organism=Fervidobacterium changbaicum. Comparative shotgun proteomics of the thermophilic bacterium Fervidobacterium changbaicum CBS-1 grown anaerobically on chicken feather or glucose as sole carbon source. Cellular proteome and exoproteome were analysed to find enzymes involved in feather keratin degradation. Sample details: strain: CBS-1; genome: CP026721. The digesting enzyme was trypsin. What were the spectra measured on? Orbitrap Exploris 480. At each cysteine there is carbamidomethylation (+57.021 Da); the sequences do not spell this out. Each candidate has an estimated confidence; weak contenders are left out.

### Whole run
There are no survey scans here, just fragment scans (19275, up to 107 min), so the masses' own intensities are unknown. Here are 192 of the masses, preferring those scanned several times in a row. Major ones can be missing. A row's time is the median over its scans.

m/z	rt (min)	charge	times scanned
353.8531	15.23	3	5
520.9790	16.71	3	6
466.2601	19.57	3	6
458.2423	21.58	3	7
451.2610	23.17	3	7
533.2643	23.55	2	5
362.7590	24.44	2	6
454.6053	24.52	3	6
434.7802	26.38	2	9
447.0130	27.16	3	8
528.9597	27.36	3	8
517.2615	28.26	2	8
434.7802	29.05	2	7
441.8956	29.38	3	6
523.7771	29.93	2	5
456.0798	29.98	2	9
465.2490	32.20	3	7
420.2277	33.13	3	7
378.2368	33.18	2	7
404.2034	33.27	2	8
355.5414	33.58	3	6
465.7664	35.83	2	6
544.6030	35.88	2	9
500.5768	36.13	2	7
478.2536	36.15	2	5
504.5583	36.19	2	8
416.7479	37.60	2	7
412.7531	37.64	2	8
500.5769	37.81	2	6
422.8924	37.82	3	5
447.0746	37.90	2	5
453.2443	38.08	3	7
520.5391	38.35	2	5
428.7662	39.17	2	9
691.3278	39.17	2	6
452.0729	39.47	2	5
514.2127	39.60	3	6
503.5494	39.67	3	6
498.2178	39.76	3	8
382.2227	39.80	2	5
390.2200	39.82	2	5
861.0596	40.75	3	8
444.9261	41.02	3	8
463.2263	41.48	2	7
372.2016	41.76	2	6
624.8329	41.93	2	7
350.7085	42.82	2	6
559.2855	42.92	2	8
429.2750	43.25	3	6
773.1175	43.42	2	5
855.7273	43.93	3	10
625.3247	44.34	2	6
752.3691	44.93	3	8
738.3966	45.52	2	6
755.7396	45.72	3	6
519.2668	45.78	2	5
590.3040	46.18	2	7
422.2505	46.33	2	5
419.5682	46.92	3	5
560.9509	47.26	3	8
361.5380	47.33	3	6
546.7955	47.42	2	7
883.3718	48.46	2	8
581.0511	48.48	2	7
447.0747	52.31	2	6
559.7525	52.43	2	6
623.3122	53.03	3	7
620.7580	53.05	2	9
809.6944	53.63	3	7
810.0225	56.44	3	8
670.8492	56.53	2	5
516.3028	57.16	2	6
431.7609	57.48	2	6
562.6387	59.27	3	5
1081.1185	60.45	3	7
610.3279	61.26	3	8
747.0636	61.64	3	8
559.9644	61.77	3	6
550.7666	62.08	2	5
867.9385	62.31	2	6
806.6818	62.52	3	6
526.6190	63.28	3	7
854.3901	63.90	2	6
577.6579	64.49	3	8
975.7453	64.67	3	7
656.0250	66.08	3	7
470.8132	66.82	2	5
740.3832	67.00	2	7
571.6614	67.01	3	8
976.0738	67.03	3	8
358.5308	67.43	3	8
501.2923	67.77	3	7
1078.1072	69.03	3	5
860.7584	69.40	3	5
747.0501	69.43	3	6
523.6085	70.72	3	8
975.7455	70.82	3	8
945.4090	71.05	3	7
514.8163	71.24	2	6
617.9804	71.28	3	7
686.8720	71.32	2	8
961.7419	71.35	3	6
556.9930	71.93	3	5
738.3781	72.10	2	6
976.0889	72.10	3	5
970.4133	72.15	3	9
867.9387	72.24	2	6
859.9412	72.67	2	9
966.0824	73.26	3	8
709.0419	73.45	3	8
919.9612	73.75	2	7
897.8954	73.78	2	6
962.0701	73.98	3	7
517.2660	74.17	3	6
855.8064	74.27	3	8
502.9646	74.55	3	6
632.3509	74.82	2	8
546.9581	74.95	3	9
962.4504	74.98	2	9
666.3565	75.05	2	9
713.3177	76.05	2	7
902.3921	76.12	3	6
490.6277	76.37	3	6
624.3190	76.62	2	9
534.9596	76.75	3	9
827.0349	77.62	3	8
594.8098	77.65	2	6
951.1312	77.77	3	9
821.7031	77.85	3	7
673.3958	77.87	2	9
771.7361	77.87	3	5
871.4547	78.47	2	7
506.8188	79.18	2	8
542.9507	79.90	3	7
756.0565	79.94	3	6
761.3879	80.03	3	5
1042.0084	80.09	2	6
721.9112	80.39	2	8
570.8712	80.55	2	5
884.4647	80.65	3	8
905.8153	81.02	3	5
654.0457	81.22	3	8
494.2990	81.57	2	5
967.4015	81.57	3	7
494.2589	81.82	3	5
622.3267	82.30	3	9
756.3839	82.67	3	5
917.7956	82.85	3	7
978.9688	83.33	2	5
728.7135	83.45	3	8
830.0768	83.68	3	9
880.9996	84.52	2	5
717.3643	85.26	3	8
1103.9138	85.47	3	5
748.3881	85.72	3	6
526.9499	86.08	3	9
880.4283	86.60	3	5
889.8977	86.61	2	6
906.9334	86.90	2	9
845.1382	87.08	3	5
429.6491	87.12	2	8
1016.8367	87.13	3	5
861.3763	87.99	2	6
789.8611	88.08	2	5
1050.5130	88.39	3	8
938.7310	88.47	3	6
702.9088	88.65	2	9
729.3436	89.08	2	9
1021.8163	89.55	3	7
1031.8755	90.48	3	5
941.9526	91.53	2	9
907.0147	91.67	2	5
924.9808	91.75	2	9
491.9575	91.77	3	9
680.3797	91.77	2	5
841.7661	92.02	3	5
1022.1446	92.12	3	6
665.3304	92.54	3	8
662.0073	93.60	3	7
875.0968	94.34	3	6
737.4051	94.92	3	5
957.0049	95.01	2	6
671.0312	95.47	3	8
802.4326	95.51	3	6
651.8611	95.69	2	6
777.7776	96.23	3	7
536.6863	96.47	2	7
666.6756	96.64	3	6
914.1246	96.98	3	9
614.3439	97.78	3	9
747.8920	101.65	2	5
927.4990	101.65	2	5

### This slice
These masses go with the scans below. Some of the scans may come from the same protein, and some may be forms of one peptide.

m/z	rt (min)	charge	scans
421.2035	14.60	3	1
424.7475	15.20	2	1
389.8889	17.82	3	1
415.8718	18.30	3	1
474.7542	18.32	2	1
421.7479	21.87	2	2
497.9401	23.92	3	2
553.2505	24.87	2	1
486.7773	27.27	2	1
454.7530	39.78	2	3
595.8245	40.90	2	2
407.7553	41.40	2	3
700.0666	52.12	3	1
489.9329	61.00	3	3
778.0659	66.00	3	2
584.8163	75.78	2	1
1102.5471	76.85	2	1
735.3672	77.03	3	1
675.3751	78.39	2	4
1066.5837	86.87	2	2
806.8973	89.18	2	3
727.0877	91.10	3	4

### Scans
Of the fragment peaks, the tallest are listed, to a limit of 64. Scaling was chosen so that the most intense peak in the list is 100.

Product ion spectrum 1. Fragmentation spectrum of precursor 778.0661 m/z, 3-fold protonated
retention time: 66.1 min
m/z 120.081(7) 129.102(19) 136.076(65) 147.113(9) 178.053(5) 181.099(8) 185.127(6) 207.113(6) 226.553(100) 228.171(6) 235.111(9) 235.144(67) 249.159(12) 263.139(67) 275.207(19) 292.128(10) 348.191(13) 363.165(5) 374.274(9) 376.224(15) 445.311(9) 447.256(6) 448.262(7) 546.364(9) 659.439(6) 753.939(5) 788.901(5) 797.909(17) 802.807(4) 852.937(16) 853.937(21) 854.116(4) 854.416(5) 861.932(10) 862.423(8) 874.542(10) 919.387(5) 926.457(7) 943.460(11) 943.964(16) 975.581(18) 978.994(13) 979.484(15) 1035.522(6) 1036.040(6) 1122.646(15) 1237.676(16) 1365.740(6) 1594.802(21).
Assigned peaks: {"y1": 147.113, "y2": 275.207, "y3": 374.274, "y4": 445.311, "y5": 546.364, "y6": 659.439, "y8": 874.542, "y9": 975.581, "y10": 1122.646, "y11": 1237.676, "y12": 1365.740, "y15": 1594.802, "y15(2+)": 797.909, "y16(2+)": 861.932, "y17(2+)": 943.460, "y18(2+)": 978.994, "y19(2+)": 1035.522, "b2": 263.139, "b3": 376.224, "b4": 447.256, "y1-H2O": 129.102, "y15-H2O(2+)": 788.901, "y16-H2O(2+)": 852.937, "a2": 235.144, "int IA": 185.127, "int VK": 228.171, "int YQ": 292.128, "int YIA": 348.191, "int AYQ": 363.165, "F immonium": 120.081, "Y immonium": 136.076, "y17(2+) M+1": 943.964}
Peptide call: VYIAYQGGDQDFTSQLTAVKK
Est. probability: 0.99

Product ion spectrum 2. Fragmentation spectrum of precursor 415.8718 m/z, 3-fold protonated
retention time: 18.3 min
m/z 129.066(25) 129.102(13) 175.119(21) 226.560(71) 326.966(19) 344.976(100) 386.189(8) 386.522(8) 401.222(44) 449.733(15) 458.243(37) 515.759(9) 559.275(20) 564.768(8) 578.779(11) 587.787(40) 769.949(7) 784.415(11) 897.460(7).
Assigned peaks: {"y1": 175.119, "y6(2+)": 401.222, "y7(2+)": 458.243, "y8(2+)": 515.759, "y9(2+)": 559.275, "y10(2+)": 587.787, "b2": 129.066, "y6-NH3": 784.415, "y7-NH3(2+)": 449.733, "y10-H2O(2+)": 578.779}
Peptide call: AGSDNPEMIRR
Est. probability: 0.99

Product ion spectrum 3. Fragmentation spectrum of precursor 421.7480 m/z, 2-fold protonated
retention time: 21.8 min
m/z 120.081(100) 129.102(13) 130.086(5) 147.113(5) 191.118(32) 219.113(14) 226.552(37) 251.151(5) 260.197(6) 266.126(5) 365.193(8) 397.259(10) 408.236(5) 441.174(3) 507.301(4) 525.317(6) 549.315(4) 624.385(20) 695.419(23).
Assigned peaks: {"y1": 147.113, "y2": 260.197, "y3": 397.259, "y4": 525.317, "y5": 624.385, "y6": 695.419, "b2": 219.113, "y1-H2O": 129.102, "y1-NH3": 130.086, "y4-H2O": 507.301, "a2": 191.118, "int HL": 251.151, "int QH": 266.126, "int VQH": 365.193, "F immonium": 120.081}
Peptide call: FAVQHLK
Est. probability: 0.99

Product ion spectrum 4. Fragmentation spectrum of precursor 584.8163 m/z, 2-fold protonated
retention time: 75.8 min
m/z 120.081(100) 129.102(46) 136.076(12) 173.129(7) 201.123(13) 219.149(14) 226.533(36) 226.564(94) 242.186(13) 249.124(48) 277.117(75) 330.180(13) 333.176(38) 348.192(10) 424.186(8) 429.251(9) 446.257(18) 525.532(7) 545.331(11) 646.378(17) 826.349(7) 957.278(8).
Assigned peaks: {"y3": 333.176, "y4": 446.257, "y5": 545.331, "y6": 646.378, "b2": 277.117, "b3": 424.186, "a2": 249.124, "int VT-CO": 173.129, "int VT": 201.123, "int IK": 242.186, "int FVT-H2O": 330.180, "int FVT": 348.192, "F immonium": 120.081}
Peptide call: FEFVTVIKGE
Est. probability: 0.99

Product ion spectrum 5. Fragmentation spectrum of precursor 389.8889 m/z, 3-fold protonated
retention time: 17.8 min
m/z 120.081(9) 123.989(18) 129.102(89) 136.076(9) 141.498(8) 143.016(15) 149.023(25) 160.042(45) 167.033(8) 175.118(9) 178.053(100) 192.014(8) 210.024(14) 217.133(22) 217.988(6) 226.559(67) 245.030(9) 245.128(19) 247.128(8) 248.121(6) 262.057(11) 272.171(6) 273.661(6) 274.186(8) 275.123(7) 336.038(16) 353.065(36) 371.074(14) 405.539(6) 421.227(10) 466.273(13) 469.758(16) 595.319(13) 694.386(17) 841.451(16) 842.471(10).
Assigned peaks: {"y1": 175.118, "y3": 466.273, "y4": 595.319, "y5": 694.386, "y6": 841.451, "y6(2+)": 421.227, "y7(2+)": 469.758, "F immonium": 120.081, "Y immonium": 136.076}
Peptide call: TKPFVEKYR
Est. probability: 0.99

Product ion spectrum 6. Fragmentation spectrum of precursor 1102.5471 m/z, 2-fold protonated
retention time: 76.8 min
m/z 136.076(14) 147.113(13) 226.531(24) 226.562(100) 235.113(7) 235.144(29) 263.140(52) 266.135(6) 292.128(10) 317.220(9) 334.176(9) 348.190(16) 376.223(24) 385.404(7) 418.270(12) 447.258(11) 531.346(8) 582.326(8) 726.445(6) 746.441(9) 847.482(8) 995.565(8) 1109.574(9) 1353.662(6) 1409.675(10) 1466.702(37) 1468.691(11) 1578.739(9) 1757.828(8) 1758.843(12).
Compared with scan 1, this peptide measures about 128.10 Da lighter. Recurring here: scan 1's b2, b3, b4 and y1. Shifted by that mass: scan 1's y4 to 317.220 (y3 here), y5 to 418.270 (y4 here), y6 to 531.346 (y5 here), y8 to 746.441 (y7 here), y9 to 847.482 (y8 here).
Assigned peaks: {"y1": 147.113, "y3": 317.220, "y4": 418.270, "y5": 531.346, "y7": 746.441, "y8": 847.482, "y10": 1109.574, "y13": 1409.675, "y14": 1466.702, "y16": 1757.828, "b2": 263.140, "b3": 376.223, "b4": 447.258, "a2": 235.144, "int YQ": 292.128, "int YIA": 348.190, "Y immonium": 136.076, "y16 M+1": 1758.843}
Peptide call: VYIAYQGGDQDFTSQLTAVK
Est. probability: 0.99

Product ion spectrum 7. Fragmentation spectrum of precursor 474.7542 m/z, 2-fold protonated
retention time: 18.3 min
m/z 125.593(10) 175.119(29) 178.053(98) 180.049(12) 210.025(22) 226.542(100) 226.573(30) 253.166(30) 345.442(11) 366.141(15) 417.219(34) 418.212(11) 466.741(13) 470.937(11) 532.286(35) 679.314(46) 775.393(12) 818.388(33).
Assigned peaks: {"y1": 175.119, "y3": 417.219, "y5": 679.314, "y6(2+)": 418.212, "b4": 532.286, "y6-NH3": 818.388, "b2-NH3": 253.166}
Peptide call: IRFDQNR
Est. probability: 0.85

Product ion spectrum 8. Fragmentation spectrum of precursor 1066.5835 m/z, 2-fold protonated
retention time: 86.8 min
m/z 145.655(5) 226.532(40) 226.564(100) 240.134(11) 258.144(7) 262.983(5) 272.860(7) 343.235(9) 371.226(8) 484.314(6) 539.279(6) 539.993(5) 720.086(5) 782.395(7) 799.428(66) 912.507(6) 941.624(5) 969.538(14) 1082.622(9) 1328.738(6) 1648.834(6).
Assigned peaks: {"y8": 799.428, "y9": 912.507, "y10": 969.538, "y11": 1082.622, "y17": 1648.834, "b3": 258.144, "b4": 371.226, "b5": 484.314, "y8-NH3": 782.395, "b3-H2O": 240.134, "a4": 343.235, "int PGAEIA": 539.279}
Peptide call: VSAIIGTYSSALGIPGAEIANK
Est. probability: 0.45
Alternative assignments: VSAILGTYSSALGIPGAEIANK 0.45
The I/L forms fit the peaks equally well.

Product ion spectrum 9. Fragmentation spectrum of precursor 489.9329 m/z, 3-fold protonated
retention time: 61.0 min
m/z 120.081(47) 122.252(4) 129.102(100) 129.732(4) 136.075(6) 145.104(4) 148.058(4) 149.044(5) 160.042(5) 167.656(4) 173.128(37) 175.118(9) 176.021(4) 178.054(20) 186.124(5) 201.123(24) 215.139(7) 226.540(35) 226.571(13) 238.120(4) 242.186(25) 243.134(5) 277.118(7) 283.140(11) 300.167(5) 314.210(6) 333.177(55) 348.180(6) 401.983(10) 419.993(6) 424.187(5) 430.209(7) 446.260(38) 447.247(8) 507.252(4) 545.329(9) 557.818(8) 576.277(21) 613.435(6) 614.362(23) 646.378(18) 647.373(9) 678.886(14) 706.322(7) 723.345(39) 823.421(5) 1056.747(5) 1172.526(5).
Against scan 4, the neutral mass is about 299.16 Da heavier. The peaks in common include scan 4's y3, y4, y5 and y6. Moved by the same mass: scan 4's b2 to 576.277 (b5 here), b3 to 723.345 (b6 here).
Assigned peaks: {"y1": 148.058, "y3": 333.177, "y4": 446.260, "y5": 545.329, "y6": 646.378, "b3": 300.167, "b5": 576.277, "b6": 723.345, "b3-NH3": 283.140, "b4-NH3": 430.209, "b6-NH3": 706.322, "int TVI": 314.210, "int FEF": 424.187, "F immonium": 120.081}
Peptide call: NGKFEFVTVIKGE
Est. probability: 0.99

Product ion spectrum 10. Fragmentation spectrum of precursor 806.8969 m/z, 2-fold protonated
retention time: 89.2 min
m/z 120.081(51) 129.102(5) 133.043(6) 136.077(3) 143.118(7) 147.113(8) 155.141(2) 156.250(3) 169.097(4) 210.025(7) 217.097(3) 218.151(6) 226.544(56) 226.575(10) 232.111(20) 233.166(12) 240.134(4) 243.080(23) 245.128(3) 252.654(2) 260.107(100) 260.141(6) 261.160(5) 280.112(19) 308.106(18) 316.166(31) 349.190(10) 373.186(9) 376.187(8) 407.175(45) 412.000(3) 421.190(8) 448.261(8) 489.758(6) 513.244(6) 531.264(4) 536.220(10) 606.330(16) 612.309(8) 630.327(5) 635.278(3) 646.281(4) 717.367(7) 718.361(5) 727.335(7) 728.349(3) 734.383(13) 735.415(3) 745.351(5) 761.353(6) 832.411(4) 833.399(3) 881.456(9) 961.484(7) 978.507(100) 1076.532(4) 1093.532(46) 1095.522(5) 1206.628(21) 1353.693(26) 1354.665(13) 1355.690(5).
Assigned peaks: {"y1": 147.113, "y2": 218.151, "y3": 349.190, "y4": 448.261, "y6": 606.330, "y7": 734.383, "y8": 881.456, "y9": 978.507, "y9(2+)": 489.758, "y10": 1093.532, "y11": 1206.628, "y12": 1353.693, "b2": 260.107, "b3": 407.175, "b5": 635.278, "y1-H2O": 129.102, "y7-NH3": 717.367, "y9-NH3": 961.484, "a2": 232.111, "int FI-CO": 233.166, "int PF": 245.128, "int FI": 261.160, "int CF-CO": 280.112, "int CF": 308.106, "int PFQ": 373.186, "int FID": 376.187, "int CFI": 421.190, "int CFID": 536.220, "int PFQGTV": 630.327, "F immonium": 120.081, "C(cam) immonium": 133.043}
Peptide call: VCFIDPFQGTVMAK
Est. probability: 0.99

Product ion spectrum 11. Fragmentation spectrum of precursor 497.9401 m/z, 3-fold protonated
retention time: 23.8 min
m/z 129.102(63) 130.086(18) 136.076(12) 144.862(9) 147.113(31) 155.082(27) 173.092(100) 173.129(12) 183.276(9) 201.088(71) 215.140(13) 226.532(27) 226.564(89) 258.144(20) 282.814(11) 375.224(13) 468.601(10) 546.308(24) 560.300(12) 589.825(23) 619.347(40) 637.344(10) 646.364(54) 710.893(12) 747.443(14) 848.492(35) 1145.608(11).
Assigned peaks: {"y1": 147.113, "y3": 375.224, "y5": 619.347, "y6": 747.443, "y7": 848.492, "y9(2+)": 546.308, "y10(2+)": 589.825, "y11(2+)": 646.364, "y12(2+)": 710.893, "b2": 201.088, "y1-H2O": 129.102, "y1-NH3": 130.086, "y2-H2O": 258.144, "a2": 173.092}
Peptide call: AELSDKTKPFVEK
Est. probability: 0.99

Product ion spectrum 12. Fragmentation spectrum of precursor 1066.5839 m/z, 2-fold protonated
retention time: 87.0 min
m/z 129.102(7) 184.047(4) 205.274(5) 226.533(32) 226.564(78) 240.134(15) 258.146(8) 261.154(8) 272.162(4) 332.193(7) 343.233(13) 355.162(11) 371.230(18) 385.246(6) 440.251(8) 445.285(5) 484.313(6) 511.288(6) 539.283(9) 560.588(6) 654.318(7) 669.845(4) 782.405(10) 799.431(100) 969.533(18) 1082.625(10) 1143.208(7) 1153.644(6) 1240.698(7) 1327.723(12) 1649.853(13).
Assigned peaks: {"y2": 261.154, "y3": 332.193, "y4": 445.285, "y8": 799.431, "y10": 969.533, "y11": 1082.625, "y12": 1153.644, "y13": 1240.698, "y14": 1327.723, "b3": 258.146, "b4": 371.230, "b5": 484.313, "y1-H2O": 129.102, "y8-NH3": 782.405, "b3-H2O": 240.134, "a4": 343.233, "int SAI": 272.162, "int PGAE": 355.162, "int SAII": 385.246, "int PGAEIA": 539.283}
Peptide call: VSAIIGTYSSALGIPGAEIANK
Est. probability: 0.50
Alternative assignments: VSAILGTYSSALGIPGAEIANK 0.50
The I/L forms fit the peaks equally well.

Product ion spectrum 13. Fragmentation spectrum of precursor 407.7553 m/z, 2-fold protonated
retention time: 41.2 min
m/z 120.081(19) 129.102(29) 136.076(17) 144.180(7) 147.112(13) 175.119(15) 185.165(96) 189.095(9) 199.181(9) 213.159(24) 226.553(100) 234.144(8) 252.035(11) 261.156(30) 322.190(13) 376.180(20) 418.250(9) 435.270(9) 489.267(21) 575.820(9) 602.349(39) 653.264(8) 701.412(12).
Assigned peaks: {"y1": 147.112, "y2": 261.156, "y3": 376.180, "y4": 489.267, "y5": 602.349, "y6": 701.412, "b2": 213.159, "y1-H2O": 129.102, "a2": 185.165}
Peptide call: LVILDNK
Est. probability: 0.98

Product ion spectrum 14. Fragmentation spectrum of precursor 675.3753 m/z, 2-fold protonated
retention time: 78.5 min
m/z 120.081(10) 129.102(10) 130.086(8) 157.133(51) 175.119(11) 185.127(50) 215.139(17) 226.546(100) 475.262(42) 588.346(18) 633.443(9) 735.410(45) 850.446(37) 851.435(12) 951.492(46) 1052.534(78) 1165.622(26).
Assigned peaks: {"y1": 175.119, "y5": 475.262, "y6": 588.346, "y7": 735.410, "y8": 850.446, "y9": 951.492, "y10": 1052.534, "y11": 1165.622, "b2": 185.127, "a2": 157.133, "int LT": 215.139, "F immonium": 120.081}
Peptide call: ALLTTDFIGVSGR
Est. probability: 0.99

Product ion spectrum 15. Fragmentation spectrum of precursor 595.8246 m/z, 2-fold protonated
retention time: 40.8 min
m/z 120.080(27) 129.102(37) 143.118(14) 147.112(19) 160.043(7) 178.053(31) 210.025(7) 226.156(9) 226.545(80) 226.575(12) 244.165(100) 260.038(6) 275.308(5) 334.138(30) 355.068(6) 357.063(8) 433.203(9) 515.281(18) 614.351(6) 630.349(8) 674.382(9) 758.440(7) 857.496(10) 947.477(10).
Assigned peaks: {"y1": 147.112, "y2": 244.165, "y6": 630.349, "y7": 758.440, "y8": 857.496, "b3": 334.138, "b4": 433.203, "b6": 674.382, "b9": 947.477, "y1-H2O": 129.102, "y2-H2O": 226.156, "F immonium": 120.080}
Peptide call: DAFVKLTGDPK
Est. probability: 0.99

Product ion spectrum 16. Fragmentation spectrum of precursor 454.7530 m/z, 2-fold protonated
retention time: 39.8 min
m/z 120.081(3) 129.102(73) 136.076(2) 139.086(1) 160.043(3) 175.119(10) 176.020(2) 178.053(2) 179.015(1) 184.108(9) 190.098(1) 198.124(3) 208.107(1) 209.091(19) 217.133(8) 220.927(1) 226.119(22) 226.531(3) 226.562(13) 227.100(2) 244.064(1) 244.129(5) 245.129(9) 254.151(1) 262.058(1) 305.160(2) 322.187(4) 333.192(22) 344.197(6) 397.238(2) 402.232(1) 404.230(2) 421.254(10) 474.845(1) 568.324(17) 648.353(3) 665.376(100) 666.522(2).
Assigned peaks: {"y1": 175.119, "y2": 322.187, "y3": 421.254, "y4": 568.324, "y5": 665.376, "y5(2+)": 333.192, "y6(2+)": 397.238, "b2": 244.129, "y2-NH3": 305.160, "y3-NH3": 404.230, "y5-NH3": 648.353, "b2-H2O": 226.119, "b2-NH3": 227.100, "int PF-CO": 217.133, "int PF": 245.129, "int PFV": 344.197, "F immonium": 120.081}
Peptide call: DKPFVFR
Est. probability: 0.99

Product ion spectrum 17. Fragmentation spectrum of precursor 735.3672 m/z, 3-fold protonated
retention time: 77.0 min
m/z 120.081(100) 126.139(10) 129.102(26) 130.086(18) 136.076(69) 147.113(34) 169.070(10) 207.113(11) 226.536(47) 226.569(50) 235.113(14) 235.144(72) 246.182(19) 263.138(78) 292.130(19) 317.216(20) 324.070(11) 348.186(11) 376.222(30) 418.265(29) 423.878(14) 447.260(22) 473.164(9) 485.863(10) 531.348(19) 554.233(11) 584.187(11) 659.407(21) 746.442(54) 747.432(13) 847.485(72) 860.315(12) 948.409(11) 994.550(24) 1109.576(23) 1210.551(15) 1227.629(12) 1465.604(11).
Same neutral mass as scan 6, at another charge and at about the same time. Recurring here: scan 6's b4, y1, y3, y4, y5, y7, y8 and y10.
Assigned peaks: {"y1": 147.113, "y2": 246.182, "y3": 317.216, "y4": 418.265, "y5": 531.348, "y6": 659.407, "y7": 746.442, "y8": 847.485, "y9": 994.550, "y10": 1109.576, "b2": 263.138, "b3": 376.222, "b4": 447.260, "b11": 1210.551, "y1-H2O": 129.102, "y1-NH3": 130.086, "a2": 235.144, "int YQ": 292.130, "F immonium": 120.081, "Y immonium": 136.076}
Peptide call: VYIAYQGGDQDFTSQLTAVK
Est. probability: 0.99

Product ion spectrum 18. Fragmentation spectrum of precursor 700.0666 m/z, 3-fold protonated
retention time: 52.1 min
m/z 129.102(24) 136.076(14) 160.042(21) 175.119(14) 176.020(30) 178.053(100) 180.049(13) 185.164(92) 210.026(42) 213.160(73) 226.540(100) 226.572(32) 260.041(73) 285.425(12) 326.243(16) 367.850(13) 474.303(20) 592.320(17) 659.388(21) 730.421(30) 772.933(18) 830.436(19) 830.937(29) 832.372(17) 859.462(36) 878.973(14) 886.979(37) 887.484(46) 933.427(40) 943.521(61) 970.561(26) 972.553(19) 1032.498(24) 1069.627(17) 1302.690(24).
Assigned peaks: {"y1": 175.119, "y4": 474.303, "y6": 659.388, "y7": 730.421, "y8": 859.462, "y9": 972.553, "y12": 1302.690, "y15(2+)": 830.436, "y16(2+)": 886.979, "y17(2+)": 943.521, "b2": 213.160, "b3": 326.243, "a2": 185.164, "y15(2+) M+1": 830.937, "y16(2+) M+1": 887.484}
Peptide call: LVILDNKSDKIEAANVVTR
Est. probability: 0.99
Probable co-eluting peptide: KVITTAEGGLVVTNDDEIAR/3 at m/z 701.04, with y8 933.427, b10 970.561, y9 1032.498, b11 1069.627

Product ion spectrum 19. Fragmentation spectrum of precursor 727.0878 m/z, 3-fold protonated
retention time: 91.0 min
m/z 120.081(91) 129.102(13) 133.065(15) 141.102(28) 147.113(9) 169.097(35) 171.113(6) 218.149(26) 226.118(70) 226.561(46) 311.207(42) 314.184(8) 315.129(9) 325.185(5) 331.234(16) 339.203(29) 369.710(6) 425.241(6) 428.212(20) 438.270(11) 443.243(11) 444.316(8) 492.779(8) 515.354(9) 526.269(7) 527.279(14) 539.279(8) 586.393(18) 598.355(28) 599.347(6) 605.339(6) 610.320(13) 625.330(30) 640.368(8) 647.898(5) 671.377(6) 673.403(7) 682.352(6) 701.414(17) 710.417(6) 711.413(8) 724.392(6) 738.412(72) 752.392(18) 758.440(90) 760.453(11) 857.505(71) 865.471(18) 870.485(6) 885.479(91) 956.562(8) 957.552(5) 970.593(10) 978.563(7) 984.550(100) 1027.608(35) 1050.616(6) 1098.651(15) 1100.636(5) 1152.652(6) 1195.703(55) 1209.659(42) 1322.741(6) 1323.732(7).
Assigned peaks: {"y1": 147.113, "y2": 218.149, "y3": 331.234, "y4": 444.316, "y5": 515.354, "y6": 586.393, "y7": 701.414, "y8": 758.440, "y9": 857.505, "y10": 970.593, "y11": 1027.608, "y12": 1098.651, "y13": 1195.703, "y13(2+)": 598.355, "y14(2+)": 647.898, "b3": 314.184, "b5": 526.269, "b6": 625.330, "b7": 738.412, "b7(2+)": 369.710, "b8": 885.479, "b8(2+)": 443.243, "b9": 984.550, "b9(2+)": 492.779, "b11": 1152.652, "b12": 1209.659, "b12(2+)": 605.339, "b13": 1322.741, "b14(2+)": 711.413, "y1-H2O": 129.102, "a7": 710.417, "a9": 956.562, "int PA-CO": 141.102, "int PA": 169.097, "int GI": 171.113, "int PAG": 226.118, "int GDAA": 315.129, "int VPAG": 325.185, "int PAGI": 339.203, "int PDVI": 425.241, "int PAGIV": 438.270, "int PDVIFV": 671.377, "F immonium": 120.081}
Peptide call: KANPDVIFVPAGIVGDAALIAK
Est. probability: 0.99

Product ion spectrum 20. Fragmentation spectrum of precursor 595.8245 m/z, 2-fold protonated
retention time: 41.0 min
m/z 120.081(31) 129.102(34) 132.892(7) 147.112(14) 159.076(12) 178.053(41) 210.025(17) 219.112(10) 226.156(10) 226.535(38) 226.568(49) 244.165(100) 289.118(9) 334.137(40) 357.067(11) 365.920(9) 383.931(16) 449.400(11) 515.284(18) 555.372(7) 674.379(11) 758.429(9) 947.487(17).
Same precursor as scan 15 and at about the same time. Shared peaks include that scan's b3, b6, b9, y1, y2 and y7.
Assigned peaks: {"y1": 147.112, "y2": 244.165, "y7": 758.429, "b3": 334.137, "b6": 674.379, "b9": 947.487, "y1-H2O": 129.102, "y2-H2O": 226.156, "a2": 159.076, "int AF": 219.112, "F immonium": 120.081}
Peptide call: DAFVKLTGDPK
Est. probability: 0.99

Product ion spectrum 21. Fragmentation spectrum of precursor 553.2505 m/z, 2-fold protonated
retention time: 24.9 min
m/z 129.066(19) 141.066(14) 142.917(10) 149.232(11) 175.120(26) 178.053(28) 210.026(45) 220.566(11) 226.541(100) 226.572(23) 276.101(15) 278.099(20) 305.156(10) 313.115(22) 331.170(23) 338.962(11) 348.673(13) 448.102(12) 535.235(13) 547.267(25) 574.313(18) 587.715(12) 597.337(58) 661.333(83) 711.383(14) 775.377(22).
Relative to scan 2, this peptide measures about 140.11 Da lighter. Recurring here: that scan's b2 and y1. Shifted by that mass, divided by the ion's charge: scan 2's y6(2+) to 331.170 (y5(2+) here).
Assigned peaks: {"y1": 175.120, "y5": 661.333, "y5(2+)": 331.170, "y6": 775.377, "b2": 129.066, "y5-CH4SO": 597.337, "b4-H2O": 313.115}
Peptide call: AGSDNPEM(ox)IR
Est. probability: 0.90

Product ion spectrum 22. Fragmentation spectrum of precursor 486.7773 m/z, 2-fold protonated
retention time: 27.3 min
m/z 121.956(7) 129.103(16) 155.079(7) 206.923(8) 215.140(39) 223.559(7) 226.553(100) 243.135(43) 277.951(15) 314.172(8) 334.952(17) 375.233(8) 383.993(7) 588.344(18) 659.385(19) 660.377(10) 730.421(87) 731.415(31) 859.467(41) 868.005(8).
Relative to scan 18, the neutral mass is about 1125.64 Da lighter. The peaks in common include scan 18's y6, y7 and y8.
Assigned peaks: {"y3": 375.233, "y5": 588.344, "y6": 659.385, "y7": 730.421, "y8": 859.467, "b2": 243.135, "b3": 314.172, "a2": 215.140}
Peptide call: IEAANVVTR
Est. probability: 0.99

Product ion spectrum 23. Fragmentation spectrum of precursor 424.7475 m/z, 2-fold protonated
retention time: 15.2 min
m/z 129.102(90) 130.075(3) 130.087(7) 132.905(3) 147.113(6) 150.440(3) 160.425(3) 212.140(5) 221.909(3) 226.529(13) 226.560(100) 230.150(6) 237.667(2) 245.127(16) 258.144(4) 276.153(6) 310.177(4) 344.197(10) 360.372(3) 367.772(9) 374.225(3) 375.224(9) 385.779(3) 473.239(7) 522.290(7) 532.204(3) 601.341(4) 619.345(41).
Against scan 5, this peptide measures about 319.16 Da lighter. Moved by the same mass, divided by the ion's charge: scan 5's y3 to 147.113 (y1 here), y4 to 276.153 (y2 here), y5 to 375.224 (y3 here), y6 to 522.290 (y4 here), y7(2+) to 310.177 (y5(2+) here).
Assigned peaks: {"y1": 147.113, "y2": 276.153, "y3": 375.224, "y4": 522.290, "y5": 619.345, "y5(2+)": 310.177, "y6(2+)": 374.225, "b2": 230.150, "y1-H2O": 129.102, "y1-NH3": 130.087, "y2-H2O": 258.144, "y5-H2O": 601.341, "b2-H2O": 212.140, "int PFV": 344.197, "int PFVE": 473.239}
Peptide call: TKPFVEK
Est. probability: 0.98

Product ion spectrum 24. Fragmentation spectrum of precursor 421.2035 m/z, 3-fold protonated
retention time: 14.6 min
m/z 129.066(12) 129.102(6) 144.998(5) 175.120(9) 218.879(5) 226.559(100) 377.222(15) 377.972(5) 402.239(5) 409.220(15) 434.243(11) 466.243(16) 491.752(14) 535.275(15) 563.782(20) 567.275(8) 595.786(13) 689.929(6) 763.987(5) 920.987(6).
Compared with scan 2, the neutral mass is about 16.00 Da heavier. The peaks in common include that scan's b2 and y1. Moved by the same mass, divided by the ion's charge: scan 2's y6(2+) to 409.220, y7(2+) to 466.243, y9(2+) to 567.275, y10(2+) to 595.786.
Assigned peaks: {"y1": 175.120, "y6(2+)": 409.220, "y7(2+)": 466.243, "y9(2+)": 567.275, "y10(2+)": 595.786, "b2": 129.066, "y6-CH4SO(2+)": 377.222, "y7-CH4SO(2+)": 434.243, "y9-CH4SO(2+)": 535.275, "y10-CH4SO(2+)": 563.782}
Peptide call: AGSDNPEM(ox)IRR
Est. probability: 0.99

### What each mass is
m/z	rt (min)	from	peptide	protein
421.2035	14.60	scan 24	AGSDNPEM(ox)IRR	Branched-chain amino acid ABC transporter substrate-binding protein (A0ABX5QSW6)
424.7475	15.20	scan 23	TKPFVEK	Branched-chain amino acid ABC transporter substrate-binding protein (A0ABX5QSW6)
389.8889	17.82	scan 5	TKPFVEKYR	Branched-chain amino acid ABC transporter substrate-binding protein (A0ABX5QSW6)
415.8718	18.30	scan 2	AGSDNPEMIRR	Branched-chain amino acid ABC transporter substrate-binding protein (A0ABX5QSW6)
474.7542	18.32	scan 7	IRFDQNR	Branched-chain amino acid ABC transporter substrate-binding protein (A0ABX5QSW6)
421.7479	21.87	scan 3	FAVQHLK	Branched-chain amino acid ABC transporter substrate-binding protein (A0ABX5QSW6)
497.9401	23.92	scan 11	AELSDKTKPFVEK	Branched-chain amino acid ABC transporter substrate-binding protein (A0ABX5QSW6)
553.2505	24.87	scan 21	AGSDNPEM(ox)IR	Branched-chain amino acid ABC transporter substrate-binding protein (A0ABX5QSW6)
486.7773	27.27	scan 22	IEAANVVTR	Branched-chain amino acid ABC transporter substrate-binding protein (A0ABX5QSW6)
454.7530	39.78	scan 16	DKPFVFR	Branched-chain amino acid ABC transporter substrate-binding protein (A0ABX5QSW6)
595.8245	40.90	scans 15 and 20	DAFVKLTGDPK	Branched-chain amino acid ABC transporter substrate-binding protein (A0ABX5QSW6)
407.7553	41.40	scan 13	LVILDNK	Branched-chain amino acid ABC transporter substrate-binding protein (A0ABX5QSW6)
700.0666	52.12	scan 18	LVILDNKSDKIEAANVVTR	Branched-chain amino acid ABC transporter substrate-binding protein (A0ABX5QSW6)
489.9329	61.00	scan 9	NGKFEFVTVIKGE	Branched-chain amino acid ABC transporter substrate-binding protein (A0ABX5QSW6)
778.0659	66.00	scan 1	VYIAYQGGDQDFTSQLTAVKK	Branched-chain amino acid ABC transporter substrate-binding protein (A0ABX5QSW6)
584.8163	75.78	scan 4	FEFVTVIKGE	Branched-chain amino acid ABC transporter substrate-binding protein (A0ABX5QSW6)
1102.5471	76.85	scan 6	VYIAYQGGDQDFTSQLTAVK	Branched-chain amino acid ABC transporter substrate-binding protein (A0ABX5QSW6)
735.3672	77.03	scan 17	VYIAYQGGDQDFTSQLTAVK	Branched-chain amino acid ABC transporter substrate-binding protein (A0ABX5QSW6)
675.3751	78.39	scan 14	ALLTTDFIGVSGR	Branched-chain amino acid ABC transporter substrate-binding protein (A0ABX5QSW6)
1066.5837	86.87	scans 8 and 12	VSAIIGTYSSALGIPGAEIANK (I or L uncertain)	Branched-chain amino acid ABC transporter substrate-binding protein (A0ABX5QSW6)
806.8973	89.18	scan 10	VCFIDPFQGTVMAK	Branched-chain amino acid ABC transporter substrate-binding protein (A0ABX5QSW6)
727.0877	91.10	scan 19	KANPDVIFVPAGIVGDAALIAK	Branched-chain amino acid ABC transporter substrate-binding protein (A0ABX5QSW6)

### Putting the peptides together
- Scans 1, 2, 3, 4, 5, 6, 7, 8, 9, 10, 11, 12, 13, 14, 15, 16, 17, 18, 19, 20, 21, 22, 23 and 24: 20 peptides of Branched-chain amino acid ABC transporter substrate-binding protein (CBS1_07660, A0ABX5QSW6). These scans cover residues 63-81, 88-109, 127-154, 178-188, 192-233, 276-290, 318-348 and 361-373 of its 373 residues.